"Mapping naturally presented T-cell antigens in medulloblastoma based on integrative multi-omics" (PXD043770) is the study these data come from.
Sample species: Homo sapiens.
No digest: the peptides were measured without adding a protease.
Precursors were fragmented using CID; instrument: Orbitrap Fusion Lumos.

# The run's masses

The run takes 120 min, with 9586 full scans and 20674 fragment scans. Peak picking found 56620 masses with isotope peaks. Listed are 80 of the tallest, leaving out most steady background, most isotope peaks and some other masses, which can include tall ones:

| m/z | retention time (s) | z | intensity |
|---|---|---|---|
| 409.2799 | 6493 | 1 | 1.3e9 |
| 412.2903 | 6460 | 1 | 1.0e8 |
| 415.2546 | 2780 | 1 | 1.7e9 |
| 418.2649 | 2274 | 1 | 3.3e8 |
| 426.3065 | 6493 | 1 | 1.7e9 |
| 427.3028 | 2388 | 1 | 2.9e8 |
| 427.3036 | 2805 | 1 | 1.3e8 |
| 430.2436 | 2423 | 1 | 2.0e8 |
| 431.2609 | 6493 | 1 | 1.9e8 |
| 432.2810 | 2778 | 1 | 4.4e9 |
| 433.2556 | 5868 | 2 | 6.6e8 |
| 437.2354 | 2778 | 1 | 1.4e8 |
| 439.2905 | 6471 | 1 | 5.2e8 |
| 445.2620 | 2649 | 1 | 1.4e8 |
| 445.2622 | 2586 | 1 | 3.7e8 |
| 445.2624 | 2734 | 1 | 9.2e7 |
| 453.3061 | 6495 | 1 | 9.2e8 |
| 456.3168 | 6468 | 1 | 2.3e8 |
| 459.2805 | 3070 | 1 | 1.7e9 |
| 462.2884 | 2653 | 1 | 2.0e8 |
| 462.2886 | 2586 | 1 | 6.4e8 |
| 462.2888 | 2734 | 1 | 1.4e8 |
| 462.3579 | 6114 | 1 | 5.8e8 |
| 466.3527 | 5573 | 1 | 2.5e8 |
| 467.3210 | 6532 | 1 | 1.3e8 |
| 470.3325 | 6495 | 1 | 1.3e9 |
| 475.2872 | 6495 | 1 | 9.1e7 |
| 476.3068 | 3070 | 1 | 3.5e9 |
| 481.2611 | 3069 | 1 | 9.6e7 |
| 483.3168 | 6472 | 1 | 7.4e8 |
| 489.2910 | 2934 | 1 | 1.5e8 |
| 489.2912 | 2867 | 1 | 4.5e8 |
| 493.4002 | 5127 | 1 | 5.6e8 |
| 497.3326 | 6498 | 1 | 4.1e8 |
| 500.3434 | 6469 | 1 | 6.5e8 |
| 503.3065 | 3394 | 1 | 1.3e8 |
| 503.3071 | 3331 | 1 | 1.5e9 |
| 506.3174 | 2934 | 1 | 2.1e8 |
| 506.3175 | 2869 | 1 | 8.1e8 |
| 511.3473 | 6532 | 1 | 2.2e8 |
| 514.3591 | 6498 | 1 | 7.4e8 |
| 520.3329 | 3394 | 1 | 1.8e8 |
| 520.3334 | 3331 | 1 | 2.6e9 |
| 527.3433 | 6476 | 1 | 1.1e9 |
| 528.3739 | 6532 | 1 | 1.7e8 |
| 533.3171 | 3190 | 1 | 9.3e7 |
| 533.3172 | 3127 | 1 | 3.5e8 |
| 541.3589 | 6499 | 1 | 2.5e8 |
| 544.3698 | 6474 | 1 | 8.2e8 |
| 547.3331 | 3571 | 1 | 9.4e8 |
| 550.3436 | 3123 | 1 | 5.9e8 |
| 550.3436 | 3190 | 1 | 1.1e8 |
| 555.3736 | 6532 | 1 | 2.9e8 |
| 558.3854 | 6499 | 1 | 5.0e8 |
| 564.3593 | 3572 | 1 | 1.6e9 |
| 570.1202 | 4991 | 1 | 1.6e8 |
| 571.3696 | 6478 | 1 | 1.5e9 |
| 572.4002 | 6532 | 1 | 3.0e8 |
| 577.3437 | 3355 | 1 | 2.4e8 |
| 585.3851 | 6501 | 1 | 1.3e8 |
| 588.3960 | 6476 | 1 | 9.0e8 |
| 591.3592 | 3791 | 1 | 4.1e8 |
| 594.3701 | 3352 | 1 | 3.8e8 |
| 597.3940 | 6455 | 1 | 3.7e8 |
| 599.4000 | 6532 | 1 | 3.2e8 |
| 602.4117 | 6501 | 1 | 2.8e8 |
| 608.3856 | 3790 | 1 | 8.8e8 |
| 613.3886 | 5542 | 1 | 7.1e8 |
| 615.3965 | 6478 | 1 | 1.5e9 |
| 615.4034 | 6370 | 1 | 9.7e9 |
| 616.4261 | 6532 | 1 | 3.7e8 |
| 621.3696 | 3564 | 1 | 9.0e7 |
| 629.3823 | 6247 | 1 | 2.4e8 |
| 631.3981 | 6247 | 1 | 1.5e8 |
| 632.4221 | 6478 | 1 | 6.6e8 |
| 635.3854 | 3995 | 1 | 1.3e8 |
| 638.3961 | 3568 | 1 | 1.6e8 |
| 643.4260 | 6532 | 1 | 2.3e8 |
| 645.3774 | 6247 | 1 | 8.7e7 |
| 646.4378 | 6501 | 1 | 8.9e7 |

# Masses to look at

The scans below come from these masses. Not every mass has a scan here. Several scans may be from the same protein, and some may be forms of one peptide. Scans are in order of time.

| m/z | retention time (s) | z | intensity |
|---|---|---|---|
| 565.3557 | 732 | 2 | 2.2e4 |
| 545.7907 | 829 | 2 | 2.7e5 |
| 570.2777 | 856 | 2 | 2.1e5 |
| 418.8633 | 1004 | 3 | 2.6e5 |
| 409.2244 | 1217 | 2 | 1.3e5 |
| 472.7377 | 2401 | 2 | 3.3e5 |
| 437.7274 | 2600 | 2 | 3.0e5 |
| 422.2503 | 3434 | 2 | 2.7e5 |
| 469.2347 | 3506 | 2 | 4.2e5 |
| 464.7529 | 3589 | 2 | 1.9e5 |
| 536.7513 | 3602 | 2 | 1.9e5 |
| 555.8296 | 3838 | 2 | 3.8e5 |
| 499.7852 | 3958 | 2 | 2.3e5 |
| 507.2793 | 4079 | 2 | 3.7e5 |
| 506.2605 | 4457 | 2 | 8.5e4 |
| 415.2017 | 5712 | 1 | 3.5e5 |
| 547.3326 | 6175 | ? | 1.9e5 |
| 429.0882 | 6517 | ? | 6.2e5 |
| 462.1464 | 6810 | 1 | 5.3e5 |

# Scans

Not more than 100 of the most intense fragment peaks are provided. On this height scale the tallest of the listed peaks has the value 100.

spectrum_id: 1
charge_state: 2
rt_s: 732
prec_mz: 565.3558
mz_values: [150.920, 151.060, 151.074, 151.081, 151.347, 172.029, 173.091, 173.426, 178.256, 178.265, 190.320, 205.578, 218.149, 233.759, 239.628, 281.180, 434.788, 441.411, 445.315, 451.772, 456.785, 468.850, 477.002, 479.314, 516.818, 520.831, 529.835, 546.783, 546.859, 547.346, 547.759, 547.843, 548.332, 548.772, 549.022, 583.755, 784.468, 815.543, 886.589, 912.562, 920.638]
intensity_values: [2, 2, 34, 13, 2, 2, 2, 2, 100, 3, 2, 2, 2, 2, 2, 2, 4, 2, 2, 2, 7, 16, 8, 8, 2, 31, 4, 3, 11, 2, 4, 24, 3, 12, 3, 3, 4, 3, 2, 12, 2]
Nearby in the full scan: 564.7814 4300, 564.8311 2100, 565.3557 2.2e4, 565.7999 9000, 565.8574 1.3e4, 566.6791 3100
Peak labels: 218.15 (y2), 445.32 (y4), 815.54 (y8), 886.59 (y9), 479.31 (y10 2+), 173.09 (b2), 784.47 (b9), 912.56 (b10), 456.79 (b10 2+), 520.83 (b11 2+)
Top hit: TAAAGGKKVKKA
Posterior probability: 99%
From: Histone H1.10 (H1-10, Q92522)

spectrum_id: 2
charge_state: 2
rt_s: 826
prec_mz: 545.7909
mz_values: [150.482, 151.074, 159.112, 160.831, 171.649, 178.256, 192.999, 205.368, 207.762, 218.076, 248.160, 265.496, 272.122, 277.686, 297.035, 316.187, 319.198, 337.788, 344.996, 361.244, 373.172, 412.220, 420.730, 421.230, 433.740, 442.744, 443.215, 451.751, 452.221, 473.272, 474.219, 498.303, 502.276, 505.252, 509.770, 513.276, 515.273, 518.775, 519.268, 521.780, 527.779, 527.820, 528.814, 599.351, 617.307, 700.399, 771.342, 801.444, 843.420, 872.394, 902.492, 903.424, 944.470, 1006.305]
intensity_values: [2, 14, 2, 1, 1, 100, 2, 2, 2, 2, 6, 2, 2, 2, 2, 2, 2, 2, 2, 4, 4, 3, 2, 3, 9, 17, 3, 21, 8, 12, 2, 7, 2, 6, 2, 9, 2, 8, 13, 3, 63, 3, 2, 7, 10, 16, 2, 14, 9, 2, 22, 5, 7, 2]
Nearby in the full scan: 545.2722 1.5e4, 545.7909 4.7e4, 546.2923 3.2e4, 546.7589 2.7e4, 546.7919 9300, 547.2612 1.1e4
Peak labels: 248.16 (y2), 361.24 (y3), 498.30 (y4), 599.35 (y5), 700.40 (y6), 801.44 (y7), 902.49 (y8), 451.75 (y8 2+), 502.28 (y9 2+), 843.42 (b8), 944.47 (b9), 442.74 (y8-H2O 2+), 272.12 (b3-H2O), 373.17 (b4-H2O), 474.22 (b5-H2O)
Top hit: STTTTTHITK
Posterior probability: 99%
From: Band 4.1-like protein 2 (EPB41L2, O43491) (or a close relative)

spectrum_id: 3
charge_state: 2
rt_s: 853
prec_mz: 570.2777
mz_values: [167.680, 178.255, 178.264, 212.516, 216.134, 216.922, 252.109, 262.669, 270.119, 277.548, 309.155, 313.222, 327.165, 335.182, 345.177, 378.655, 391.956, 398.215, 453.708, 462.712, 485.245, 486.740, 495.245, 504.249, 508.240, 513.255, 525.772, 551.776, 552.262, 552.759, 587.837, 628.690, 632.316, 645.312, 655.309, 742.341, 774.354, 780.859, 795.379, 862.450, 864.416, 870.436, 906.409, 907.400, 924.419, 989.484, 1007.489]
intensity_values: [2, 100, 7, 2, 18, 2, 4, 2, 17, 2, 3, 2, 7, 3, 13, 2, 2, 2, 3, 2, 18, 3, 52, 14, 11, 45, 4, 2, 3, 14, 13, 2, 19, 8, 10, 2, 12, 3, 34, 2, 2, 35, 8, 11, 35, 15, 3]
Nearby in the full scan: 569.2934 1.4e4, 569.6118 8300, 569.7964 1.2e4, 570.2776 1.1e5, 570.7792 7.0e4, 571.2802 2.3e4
Peak labels: 270.12 (y2), 398.22 (y3), 485.25 (y4), 632.32 (y5), 795.38 (y6), 924.42 (y7), 462.71 (y7 2+), 216.13 (b2), 345.18 (b3), 508.24 (b4), 655.31 (b5), 742.34 (b6), 870.44 (b7), 1007.49 (b8), 504.25 (b8 2+), 252.11 (y2-H2O), 906.41 (y7-H2O), 907.40 (y7-NH3), 453.71 (y7-H2O 2+), 327.17 (b3-H2O), 989.48 (b8-H2O), 495.25 (b8-H2O 2+)
Top hit: SKEYFSKHN
Posterior probability: 99%
From: Peroxiredoxin-2 (PRDX2, P32119)

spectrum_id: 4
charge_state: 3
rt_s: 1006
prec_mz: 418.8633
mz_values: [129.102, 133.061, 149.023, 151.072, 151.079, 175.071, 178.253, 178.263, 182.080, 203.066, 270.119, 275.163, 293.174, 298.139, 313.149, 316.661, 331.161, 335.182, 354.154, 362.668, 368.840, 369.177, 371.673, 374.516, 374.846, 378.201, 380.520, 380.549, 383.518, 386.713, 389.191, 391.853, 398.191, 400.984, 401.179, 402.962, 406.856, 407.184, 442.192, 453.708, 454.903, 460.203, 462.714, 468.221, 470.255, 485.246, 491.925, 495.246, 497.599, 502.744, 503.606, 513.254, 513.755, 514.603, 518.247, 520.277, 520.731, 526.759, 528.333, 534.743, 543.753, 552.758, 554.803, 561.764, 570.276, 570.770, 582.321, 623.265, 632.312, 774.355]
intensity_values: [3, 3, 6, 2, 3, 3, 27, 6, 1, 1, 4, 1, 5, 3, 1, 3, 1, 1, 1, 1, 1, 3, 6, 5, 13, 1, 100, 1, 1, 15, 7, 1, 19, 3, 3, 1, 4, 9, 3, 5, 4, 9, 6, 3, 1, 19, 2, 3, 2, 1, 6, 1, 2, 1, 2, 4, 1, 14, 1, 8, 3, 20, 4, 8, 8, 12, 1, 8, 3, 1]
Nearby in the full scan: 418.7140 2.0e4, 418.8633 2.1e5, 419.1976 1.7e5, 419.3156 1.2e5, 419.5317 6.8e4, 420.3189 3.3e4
Compared with scan 3, this peptide measures about 115.03 Da heavier. Recurring here: scan 3's y2, y4, y5 and y7 2+. Shifted by that mass, divided by the ion's charge: that scan's b2 to 331.16 (b3 here), b3 to 460.20 (b4 here), b4 to 623.27 (b5 here), b8 2+ to 561.76 (b9 2+ here).
Peak labels: 133.06 (y1), 270.12 (y2), 485.25 (y4), 632.31 (y5), 316.66 (y5 2+), 398.19 (y6 2+), 462.71 (y7 2+), 526.76 (y8 2+), 570.28 (y9 2+), 380.52 (y9 3+), 203.07 (b2), 331.16 (b3), 460.20 (b4), 623.27 (b5), 561.76 (b9 2+), 468.22 (y4-NH3), 389.19 (y6-H2O 2+), 453.71 (y7-H2O 2+), 518.25 (y8-NH3 2+), 313.15 (b3-H2O), 442.19 (b4-H2O), 552.76 (b9-H2O 2+), 175.07 (a2)
Top hit: DSKEYFSKHN
Posterior probability: 99%
From: Peroxiredoxin-2 (PRDX2, P32119)

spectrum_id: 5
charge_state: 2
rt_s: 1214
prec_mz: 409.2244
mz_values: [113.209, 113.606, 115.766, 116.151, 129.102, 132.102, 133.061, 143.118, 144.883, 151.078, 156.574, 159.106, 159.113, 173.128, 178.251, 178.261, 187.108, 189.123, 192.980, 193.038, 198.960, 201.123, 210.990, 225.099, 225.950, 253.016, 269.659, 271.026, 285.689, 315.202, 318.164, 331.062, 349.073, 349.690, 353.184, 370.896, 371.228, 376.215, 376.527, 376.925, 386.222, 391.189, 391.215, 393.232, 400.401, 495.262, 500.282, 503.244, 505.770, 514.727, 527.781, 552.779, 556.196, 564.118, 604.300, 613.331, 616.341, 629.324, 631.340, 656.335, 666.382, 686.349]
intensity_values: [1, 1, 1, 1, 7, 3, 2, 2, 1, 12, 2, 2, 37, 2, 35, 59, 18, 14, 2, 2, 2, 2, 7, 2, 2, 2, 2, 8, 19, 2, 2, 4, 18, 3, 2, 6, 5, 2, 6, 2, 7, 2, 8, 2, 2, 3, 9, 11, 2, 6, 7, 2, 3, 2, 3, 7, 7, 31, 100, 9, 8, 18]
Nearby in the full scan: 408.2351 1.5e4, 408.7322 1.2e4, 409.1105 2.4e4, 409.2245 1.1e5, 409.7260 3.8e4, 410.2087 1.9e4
Peak labels: 132.10 (y1), 189.12 (y2), 318.16 (y3), 503.24 (y6), 631.34 (y7), 187.11 (b2), 315.20 (b3), 500.28 (b6), 629.32 (b7), 686.35 (b8), 613.33 (y7-H2O), 159.11 (a2)
Top hit: SVKGGAEGL
Posterior probability: 99%
From: Nestin (NES, P48681)

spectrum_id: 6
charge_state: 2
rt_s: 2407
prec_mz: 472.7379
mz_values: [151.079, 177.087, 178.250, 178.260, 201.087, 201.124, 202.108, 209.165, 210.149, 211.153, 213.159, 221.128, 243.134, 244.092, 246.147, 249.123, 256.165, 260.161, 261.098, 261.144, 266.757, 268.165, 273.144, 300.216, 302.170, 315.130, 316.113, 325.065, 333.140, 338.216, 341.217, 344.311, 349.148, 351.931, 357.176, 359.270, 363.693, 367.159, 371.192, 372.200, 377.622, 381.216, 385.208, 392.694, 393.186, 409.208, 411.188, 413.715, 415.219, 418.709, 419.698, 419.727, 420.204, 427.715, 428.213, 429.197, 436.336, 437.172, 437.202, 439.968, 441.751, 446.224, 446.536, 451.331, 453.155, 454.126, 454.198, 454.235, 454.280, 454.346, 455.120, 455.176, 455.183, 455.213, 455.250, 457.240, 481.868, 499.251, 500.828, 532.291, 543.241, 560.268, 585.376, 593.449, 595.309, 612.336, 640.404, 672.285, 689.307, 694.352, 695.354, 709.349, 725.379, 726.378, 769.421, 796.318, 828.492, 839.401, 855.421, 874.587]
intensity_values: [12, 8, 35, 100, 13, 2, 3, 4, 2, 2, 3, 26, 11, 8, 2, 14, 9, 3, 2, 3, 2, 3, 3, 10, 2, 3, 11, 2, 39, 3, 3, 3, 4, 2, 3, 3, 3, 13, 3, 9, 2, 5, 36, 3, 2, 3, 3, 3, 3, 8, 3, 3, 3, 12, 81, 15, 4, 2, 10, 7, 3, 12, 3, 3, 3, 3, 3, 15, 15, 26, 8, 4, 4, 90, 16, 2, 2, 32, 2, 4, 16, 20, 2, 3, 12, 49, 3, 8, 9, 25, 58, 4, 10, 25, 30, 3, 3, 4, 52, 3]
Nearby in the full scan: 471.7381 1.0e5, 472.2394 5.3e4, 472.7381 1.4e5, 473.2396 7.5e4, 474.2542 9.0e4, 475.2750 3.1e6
Peak labels: 333.14 (y3), 446.22 (y4), 560.27 (y5), 689.31 (y6), 256.17 (b3), 385.21 (b4), 499.25 (b5), 612.34 (b6), 726.38 (b7), 855.42 (b8), 201.09 (y2-H2O), 315.13 (y3-H2O), 316.11 (y3-NH3), 428.21 (y4-H2O), 429.20 (y4-NH3), 543.24 (y5-NH3), 672.29 (y6-NH3), 595.31 (b6-NH3), 709.35 (b7-NH3), 357.18 (int. IEN)
Top hit: AAIENLNEA
Posterior probability: 99%
From: Anaphase-promoting complex subunit 5 (ANAPC5, Q9UJX4)

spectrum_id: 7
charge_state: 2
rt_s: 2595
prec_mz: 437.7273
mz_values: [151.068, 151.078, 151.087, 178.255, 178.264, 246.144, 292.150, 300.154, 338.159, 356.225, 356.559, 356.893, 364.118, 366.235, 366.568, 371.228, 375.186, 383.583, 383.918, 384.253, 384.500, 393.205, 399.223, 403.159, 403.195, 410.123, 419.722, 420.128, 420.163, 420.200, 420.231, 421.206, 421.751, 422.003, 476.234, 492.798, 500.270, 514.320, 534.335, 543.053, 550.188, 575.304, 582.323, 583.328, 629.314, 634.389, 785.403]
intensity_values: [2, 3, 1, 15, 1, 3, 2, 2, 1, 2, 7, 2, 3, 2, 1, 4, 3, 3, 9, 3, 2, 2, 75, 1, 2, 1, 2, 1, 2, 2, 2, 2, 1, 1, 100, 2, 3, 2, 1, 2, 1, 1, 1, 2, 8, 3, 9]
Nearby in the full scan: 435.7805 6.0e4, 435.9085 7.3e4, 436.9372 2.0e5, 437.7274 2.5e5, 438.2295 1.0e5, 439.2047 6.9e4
Peak labels: 246.14 (y3), 375.19 (y4), 476.23 (y5), 575.30 (y6), 300.15 (b3), 399.22 (b4), 500.27 (b5), 629.31 (b6), 785.40 (b8), 371.23 (a4)
Top hit: GELVTEGVA
Posterior probability: 90%
From: HLA class II histocompatibility antigen, DP alpha 1 chain (HLA-DPA1, P20036)

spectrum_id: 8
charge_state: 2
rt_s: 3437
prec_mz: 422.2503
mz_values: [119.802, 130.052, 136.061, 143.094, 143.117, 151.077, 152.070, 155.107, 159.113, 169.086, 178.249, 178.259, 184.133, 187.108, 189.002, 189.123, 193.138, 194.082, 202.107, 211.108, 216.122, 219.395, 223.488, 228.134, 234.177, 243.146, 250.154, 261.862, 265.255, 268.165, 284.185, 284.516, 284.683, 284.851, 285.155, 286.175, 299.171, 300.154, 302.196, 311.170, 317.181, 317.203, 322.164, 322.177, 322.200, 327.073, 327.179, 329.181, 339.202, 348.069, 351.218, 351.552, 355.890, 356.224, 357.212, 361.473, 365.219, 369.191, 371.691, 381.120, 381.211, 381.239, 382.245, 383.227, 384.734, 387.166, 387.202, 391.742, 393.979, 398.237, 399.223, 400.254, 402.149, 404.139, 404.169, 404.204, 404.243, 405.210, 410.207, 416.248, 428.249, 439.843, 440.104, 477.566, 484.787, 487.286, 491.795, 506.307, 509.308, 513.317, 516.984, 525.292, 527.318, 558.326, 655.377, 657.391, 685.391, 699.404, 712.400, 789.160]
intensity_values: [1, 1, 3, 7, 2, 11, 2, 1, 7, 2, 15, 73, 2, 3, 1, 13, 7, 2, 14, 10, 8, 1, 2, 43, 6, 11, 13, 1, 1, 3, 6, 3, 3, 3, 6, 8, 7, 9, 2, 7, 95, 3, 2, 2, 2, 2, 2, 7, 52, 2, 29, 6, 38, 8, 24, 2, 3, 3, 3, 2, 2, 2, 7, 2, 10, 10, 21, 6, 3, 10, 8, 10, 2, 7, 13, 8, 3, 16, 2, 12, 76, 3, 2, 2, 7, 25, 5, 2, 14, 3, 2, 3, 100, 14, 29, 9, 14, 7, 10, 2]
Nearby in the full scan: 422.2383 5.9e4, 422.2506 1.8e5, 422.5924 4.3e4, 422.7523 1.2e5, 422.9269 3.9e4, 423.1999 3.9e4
Peak labels: 189.12 (y2), 317.18 (y3), 416.25 (y4), 487.29 (y5), 558.33 (y6), 657.39 (y7), 187.11 (b2), 286.18 (b3), 357.21 (b4), 428.25 (b5), 527.32 (b6), 655.38 (b7), 712.40 (b8), 299.17 (y3-H2O), 300.15 (y3-NH3), 398.24 (y4-H2O), 399.22 (y4-NH3), 268.17 (b3-H2O), 339.20 (b4-H2O), 509.31 (b6-H2O), 159.11 (a2), 400.25 (a5), 228.13 (int. VQ), 285.16 (int. VQG)
Top hit: SVVAAVQGL
Posterior probability: 99%
From: G1/S-specific cyclin-D1 (CCND1, P24385)

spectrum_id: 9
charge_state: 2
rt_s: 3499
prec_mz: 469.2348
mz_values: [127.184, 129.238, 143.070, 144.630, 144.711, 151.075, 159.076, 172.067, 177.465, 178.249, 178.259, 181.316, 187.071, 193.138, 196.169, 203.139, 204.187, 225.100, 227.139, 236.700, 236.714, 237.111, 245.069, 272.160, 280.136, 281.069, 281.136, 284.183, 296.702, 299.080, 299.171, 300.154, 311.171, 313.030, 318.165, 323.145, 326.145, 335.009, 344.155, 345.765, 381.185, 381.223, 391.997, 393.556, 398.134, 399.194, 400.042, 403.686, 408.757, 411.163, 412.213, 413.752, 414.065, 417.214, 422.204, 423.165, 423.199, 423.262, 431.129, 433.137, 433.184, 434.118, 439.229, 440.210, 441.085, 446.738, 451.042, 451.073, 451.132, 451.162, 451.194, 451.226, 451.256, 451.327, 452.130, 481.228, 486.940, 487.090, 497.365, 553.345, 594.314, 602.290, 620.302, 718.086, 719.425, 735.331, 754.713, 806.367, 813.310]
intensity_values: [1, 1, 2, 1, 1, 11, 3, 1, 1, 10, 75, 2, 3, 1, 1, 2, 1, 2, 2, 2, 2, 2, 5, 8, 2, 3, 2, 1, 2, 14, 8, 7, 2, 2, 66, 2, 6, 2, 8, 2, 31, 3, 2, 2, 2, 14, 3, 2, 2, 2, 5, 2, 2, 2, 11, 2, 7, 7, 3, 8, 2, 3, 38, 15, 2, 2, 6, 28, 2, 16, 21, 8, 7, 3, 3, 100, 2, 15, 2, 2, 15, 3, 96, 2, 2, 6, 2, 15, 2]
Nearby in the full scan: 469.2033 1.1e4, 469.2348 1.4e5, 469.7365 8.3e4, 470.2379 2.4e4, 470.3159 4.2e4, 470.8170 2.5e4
Peak labels: 203.14 (y2), 318.17 (y3), 481.23 (y4), 594.31 (y5), 344.16 (b4), 620.30 (b6), 735.33 (b7), 806.37 (b8), 300.15 (y3-H2O), 326.15 (b4-H2O), 439.23 (b5-H2O), 440.21 (b5-NH3), 602.29 (b6-H2O), 159.08 (int. SA), 187.07 (int. DA), 272.16 (int. SAL)
Top hit: GQSALYDAL
Posterior probability: 85%
Competing matches: QGTGLYEGL [10%]
From: E3 SUMO-protein ligase RanBP2 (RANBP2, P49792) (or a close relative)

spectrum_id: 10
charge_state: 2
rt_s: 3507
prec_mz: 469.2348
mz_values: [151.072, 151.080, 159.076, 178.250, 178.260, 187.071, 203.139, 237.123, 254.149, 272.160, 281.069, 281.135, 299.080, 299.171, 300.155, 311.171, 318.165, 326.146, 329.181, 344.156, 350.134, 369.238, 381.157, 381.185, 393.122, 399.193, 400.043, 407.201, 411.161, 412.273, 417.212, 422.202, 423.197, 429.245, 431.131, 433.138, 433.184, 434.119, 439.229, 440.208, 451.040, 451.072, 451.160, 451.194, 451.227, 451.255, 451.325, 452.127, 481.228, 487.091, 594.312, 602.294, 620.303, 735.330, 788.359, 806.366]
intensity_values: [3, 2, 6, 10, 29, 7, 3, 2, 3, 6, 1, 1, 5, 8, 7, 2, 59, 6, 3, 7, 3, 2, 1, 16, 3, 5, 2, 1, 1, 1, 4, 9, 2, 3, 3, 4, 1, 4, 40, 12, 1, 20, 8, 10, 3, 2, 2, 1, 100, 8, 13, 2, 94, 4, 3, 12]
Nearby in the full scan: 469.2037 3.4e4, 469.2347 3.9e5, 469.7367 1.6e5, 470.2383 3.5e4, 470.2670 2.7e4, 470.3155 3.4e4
The same precursor as scan 9 and at about the same time. Shared peaks include scan 9's b4, b6, b7, b8, y2, y3, y4 and y5.
Peak labels: 203.14 (y2), 318.17 (y3), 481.23 (y4), 594.31 (y5), 344.16 (b4), 620.30 (b6), 735.33 (b7), 806.37 (b8), 300.16 (y3-H2O), 326.15 (b4-H2O), 439.23 (b5-H2O), 440.21 (b5-NH3), 602.29 (b6-H2O), 788.36 (b8-H2O), 159.08 (int. SA), 187.07 (int. DA), 254.15 (int. SAL-H2O), 272.16 (int. SAL), 350.13 (int. YDA)
Top hit: GQSALYDAL
Posterior probability: 75%
Competing matches: QGTGLYEGL [20%]
From: E3 SUMO-protein ligase RanBP2 (RANBP2, P49792) (or a close relative), if the peptide is right

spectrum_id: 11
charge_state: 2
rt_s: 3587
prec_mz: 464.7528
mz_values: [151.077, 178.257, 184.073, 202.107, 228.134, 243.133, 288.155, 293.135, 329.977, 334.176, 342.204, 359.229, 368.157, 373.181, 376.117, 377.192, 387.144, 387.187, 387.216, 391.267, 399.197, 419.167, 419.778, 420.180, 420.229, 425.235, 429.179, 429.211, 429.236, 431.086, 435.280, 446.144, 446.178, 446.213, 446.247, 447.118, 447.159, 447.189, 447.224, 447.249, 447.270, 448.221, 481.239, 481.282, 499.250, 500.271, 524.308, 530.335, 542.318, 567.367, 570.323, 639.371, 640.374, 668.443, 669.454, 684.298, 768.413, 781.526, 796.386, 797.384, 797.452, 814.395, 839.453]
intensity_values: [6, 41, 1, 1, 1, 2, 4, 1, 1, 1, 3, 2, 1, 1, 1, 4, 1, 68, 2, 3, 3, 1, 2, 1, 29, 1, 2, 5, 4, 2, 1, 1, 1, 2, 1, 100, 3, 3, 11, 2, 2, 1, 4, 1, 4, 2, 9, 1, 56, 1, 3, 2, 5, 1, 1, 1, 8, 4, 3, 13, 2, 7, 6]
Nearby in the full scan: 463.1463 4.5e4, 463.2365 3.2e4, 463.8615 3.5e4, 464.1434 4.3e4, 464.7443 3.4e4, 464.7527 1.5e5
Peak labels: 387.19 (y4), 500.27 (y5), 243.13 (b2), 342.20 (b3), 429.24 (b4), 542.32 (b5), 639.37 (b6), 768.41 (b7), 839.45 (b8), 524.31 (b5-H2O)
Top hit: IEVSLPEAA
Posterior probability: 99%
From: TRPM8 channel-associated factor 1 (TCAF1, Q9Y4C2)

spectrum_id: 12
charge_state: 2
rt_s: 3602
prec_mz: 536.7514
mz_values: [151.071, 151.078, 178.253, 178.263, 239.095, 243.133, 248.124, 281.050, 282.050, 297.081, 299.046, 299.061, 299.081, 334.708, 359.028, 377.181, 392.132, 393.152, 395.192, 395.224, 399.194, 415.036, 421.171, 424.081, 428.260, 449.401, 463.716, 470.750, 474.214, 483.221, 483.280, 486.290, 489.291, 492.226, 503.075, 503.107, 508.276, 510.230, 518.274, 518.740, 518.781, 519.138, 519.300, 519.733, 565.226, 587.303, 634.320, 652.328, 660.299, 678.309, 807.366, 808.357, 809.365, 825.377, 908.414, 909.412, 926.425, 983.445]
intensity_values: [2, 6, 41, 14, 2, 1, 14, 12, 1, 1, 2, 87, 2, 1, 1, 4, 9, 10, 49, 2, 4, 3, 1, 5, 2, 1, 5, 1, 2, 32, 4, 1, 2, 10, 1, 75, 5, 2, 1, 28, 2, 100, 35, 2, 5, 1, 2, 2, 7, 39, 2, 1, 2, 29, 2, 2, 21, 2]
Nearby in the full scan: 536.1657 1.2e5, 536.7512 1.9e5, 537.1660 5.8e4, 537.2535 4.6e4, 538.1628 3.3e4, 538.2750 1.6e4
Peak labels: 248.12 (y3), 395.19 (y4), 508.28 (y5), 652.33 (y7), 421.17 (b3), 565.23 (b5), 678.31 (b6), 825.38 (b7), 926.43 (b8), 983.45 (b9), 377.18 (y4-H2O), 634.32 (y7-H2O), 660.30 (b6-H2O), 807.37 (b7-H2O), 808.36 (b7-NH3), 908.41 (b8-H2O), 909.41 (b8-H2O M+1)
Top hit: QEYGSIFTGA
Posterior probability: 99%
From: WASH complex subunit 1 (WASHC1, A8K0Z3) (or a close relative)

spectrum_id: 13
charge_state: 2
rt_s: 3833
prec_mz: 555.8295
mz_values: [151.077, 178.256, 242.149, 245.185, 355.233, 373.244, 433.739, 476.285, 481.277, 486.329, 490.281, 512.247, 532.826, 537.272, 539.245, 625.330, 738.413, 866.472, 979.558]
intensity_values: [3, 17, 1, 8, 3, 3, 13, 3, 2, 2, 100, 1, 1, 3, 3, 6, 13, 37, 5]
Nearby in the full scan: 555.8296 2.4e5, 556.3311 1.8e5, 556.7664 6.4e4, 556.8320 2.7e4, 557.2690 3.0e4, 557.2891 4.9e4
Peak labels: 245.19 (y2), 373.24 (y3), 486.33 (y4), 512.25 (b4), 625.33 (b5), 738.41 (b6), 866.47 (b7), 433.74 (b7 2+), 979.56 (b8), 490.28 (b8 2+), 355.23 (y3-H2O), 481.28 (b8-H2O 2+), 242.15 (int. IQ)
Top hit: RPEEIIQIL
Posterior probability: 99%
From: MAGUK p55 subfamily member 7 (MPP7, Q5T2T1)

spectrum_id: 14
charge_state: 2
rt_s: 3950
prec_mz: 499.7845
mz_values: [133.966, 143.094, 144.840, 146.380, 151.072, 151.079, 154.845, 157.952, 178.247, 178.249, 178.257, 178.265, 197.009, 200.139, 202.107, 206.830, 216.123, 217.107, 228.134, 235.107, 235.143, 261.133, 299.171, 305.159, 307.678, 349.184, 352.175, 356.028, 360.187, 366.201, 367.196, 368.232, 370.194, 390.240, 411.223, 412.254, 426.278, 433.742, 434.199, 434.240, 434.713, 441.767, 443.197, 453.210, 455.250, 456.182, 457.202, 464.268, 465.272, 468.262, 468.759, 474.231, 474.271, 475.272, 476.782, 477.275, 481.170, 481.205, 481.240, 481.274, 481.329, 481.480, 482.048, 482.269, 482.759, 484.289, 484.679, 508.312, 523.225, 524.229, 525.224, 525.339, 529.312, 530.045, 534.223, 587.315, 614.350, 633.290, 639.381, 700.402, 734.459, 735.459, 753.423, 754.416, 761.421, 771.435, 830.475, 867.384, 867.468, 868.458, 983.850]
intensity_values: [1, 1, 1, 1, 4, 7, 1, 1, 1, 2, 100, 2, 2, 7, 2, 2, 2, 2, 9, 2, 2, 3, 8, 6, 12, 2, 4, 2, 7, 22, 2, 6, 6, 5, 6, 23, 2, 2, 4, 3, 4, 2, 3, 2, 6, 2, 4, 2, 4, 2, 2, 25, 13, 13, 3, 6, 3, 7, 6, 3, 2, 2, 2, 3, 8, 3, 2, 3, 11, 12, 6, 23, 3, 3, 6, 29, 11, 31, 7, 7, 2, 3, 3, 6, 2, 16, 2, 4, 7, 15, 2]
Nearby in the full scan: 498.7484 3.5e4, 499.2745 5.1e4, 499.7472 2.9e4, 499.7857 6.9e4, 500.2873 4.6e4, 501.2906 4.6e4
Peak labels: 360.19 (y3), 474.23 (y4), 587.32 (y5), 700.40 (y6), 771.44 (y7), 228.13 (b2), 299.17 (b3), 412.25 (b4), 525.34 (b5), 639.38 (b6), 753.42 (b7), 867.47 (b8), 457.20 (y4-NH3), 754.42 (y7-NH3), 508.31 (b5-NH3), 200.14 (a2)
Top hit: NIAILNNNL
Posterior probability: 99%
From: HLA class II histocompatibility antigen, DP alpha 1 chain (HLA-DPA1, P20036)

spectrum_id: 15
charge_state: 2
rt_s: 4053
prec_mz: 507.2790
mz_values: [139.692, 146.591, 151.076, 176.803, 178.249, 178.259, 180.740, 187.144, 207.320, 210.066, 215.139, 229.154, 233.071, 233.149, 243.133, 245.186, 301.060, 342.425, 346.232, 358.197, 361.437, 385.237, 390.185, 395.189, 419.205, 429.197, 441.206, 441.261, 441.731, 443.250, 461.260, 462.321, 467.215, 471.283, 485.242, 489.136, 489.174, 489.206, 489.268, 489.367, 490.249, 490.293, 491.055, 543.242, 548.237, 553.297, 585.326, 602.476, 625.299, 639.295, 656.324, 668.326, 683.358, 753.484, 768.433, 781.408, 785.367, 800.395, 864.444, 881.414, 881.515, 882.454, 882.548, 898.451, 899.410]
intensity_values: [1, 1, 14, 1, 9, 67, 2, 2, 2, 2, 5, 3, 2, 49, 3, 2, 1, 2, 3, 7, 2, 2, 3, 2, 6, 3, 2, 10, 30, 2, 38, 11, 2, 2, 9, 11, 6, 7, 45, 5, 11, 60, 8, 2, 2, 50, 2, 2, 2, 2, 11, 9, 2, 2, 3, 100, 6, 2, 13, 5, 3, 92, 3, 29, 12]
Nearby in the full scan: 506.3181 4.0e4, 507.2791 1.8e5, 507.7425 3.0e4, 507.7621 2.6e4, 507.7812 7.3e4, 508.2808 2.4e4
Peak labels: 233.15 (y2), 346.23 (y3), 461.26 (y4), 553.30 (b5), 668.33 (b6), 781.41 (b7), 882.45 (b8), 215.14 (y2-H2O), 443.25 (y4-H2O), 864.44 (b8-H2O)
Top hit: IPENVDITL
Posterior probability: 45%
Competing matches: LENPVDITL [40%]

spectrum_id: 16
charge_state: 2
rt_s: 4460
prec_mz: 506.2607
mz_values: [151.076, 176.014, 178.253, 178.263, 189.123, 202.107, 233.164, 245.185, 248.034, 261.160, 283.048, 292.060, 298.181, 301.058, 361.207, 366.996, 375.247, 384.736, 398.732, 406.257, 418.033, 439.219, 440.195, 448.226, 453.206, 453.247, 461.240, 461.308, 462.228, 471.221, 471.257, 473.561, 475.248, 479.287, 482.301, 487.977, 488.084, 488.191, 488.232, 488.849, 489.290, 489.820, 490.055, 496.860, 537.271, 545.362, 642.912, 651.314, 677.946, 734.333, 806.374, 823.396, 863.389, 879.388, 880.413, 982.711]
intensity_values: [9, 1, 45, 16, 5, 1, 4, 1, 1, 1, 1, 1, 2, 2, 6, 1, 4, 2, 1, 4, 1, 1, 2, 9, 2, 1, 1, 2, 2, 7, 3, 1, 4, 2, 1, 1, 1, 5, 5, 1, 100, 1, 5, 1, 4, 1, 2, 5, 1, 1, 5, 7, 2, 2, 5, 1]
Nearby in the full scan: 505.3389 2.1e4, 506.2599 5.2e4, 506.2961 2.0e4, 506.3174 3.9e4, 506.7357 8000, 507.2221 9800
Peak labels: 189.12 (y2), 361.21 (y4), 475.25 (y5), 261.16 (b2), 537.27 (b4), 651.31 (b5), 823.40 (b7), 880.41 (b8), 734.33 (y7-NH3), 806.37 (b7-NH3), 863.39 (b8-NH3), 233.16 (a2)
Top hit: FIFENTAGL
Posterior probability: 99%
From: Meckelin (TMEM67, Q5HYA8)

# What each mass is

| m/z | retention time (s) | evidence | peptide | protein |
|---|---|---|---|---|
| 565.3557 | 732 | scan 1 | TAAAGGKKVKKA | H1-10 |
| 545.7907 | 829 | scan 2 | STTTTTHITK | EPB41L2 (or a close relative) |
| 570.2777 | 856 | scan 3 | SKEYFSKHN | PRDX2 |
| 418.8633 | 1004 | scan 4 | DSKEYFSKHN | PRDX2 |
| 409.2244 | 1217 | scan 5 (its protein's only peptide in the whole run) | SVKGGAEGL | NES (rests on one peptide) |
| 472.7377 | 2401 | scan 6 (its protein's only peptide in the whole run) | AAIENLNEA | ANAPC5 (rests on one peptide) |
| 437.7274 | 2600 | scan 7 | GELVTEGVA | HLA-DPA1 |
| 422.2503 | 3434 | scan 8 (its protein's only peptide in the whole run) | SVVAAVQGL | CCND1 (rests on one peptide) |
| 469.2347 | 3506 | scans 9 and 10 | GQSALYDAL | RANBP2 (or a close relative) |
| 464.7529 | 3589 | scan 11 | IEVSLPEAA | TCAF1 |
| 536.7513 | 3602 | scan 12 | QEYGSIFTGA | WASHC1 (or a close relative) |
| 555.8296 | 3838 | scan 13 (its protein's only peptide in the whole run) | RPEEIIQIL | MPP7 (rests on one peptide) |
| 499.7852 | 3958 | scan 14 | NIAILNNNL | HLA-DPA1 |
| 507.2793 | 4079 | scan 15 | IPENVDITL (only a guess) | - |
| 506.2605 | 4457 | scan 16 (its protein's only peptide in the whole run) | FIFENTAGL | TMEM67 (rests on one peptide) |
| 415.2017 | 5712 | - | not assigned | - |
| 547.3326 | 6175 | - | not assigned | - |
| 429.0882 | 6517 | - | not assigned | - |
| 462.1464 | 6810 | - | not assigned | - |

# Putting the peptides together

- Scans 3 and 4: 2 peptides of Peroxiredoxin-2 (PRDX2, P32119). These scans cover residues 189-198 of its 198 residues.
- Scans 7 and 14: 2 peptides of HLA class II histocompatibility antigen, DP alpha 1 chain (HLA-DPA1, P20036). These scans cover residues 93-101 and 156-164 of its 260 residues.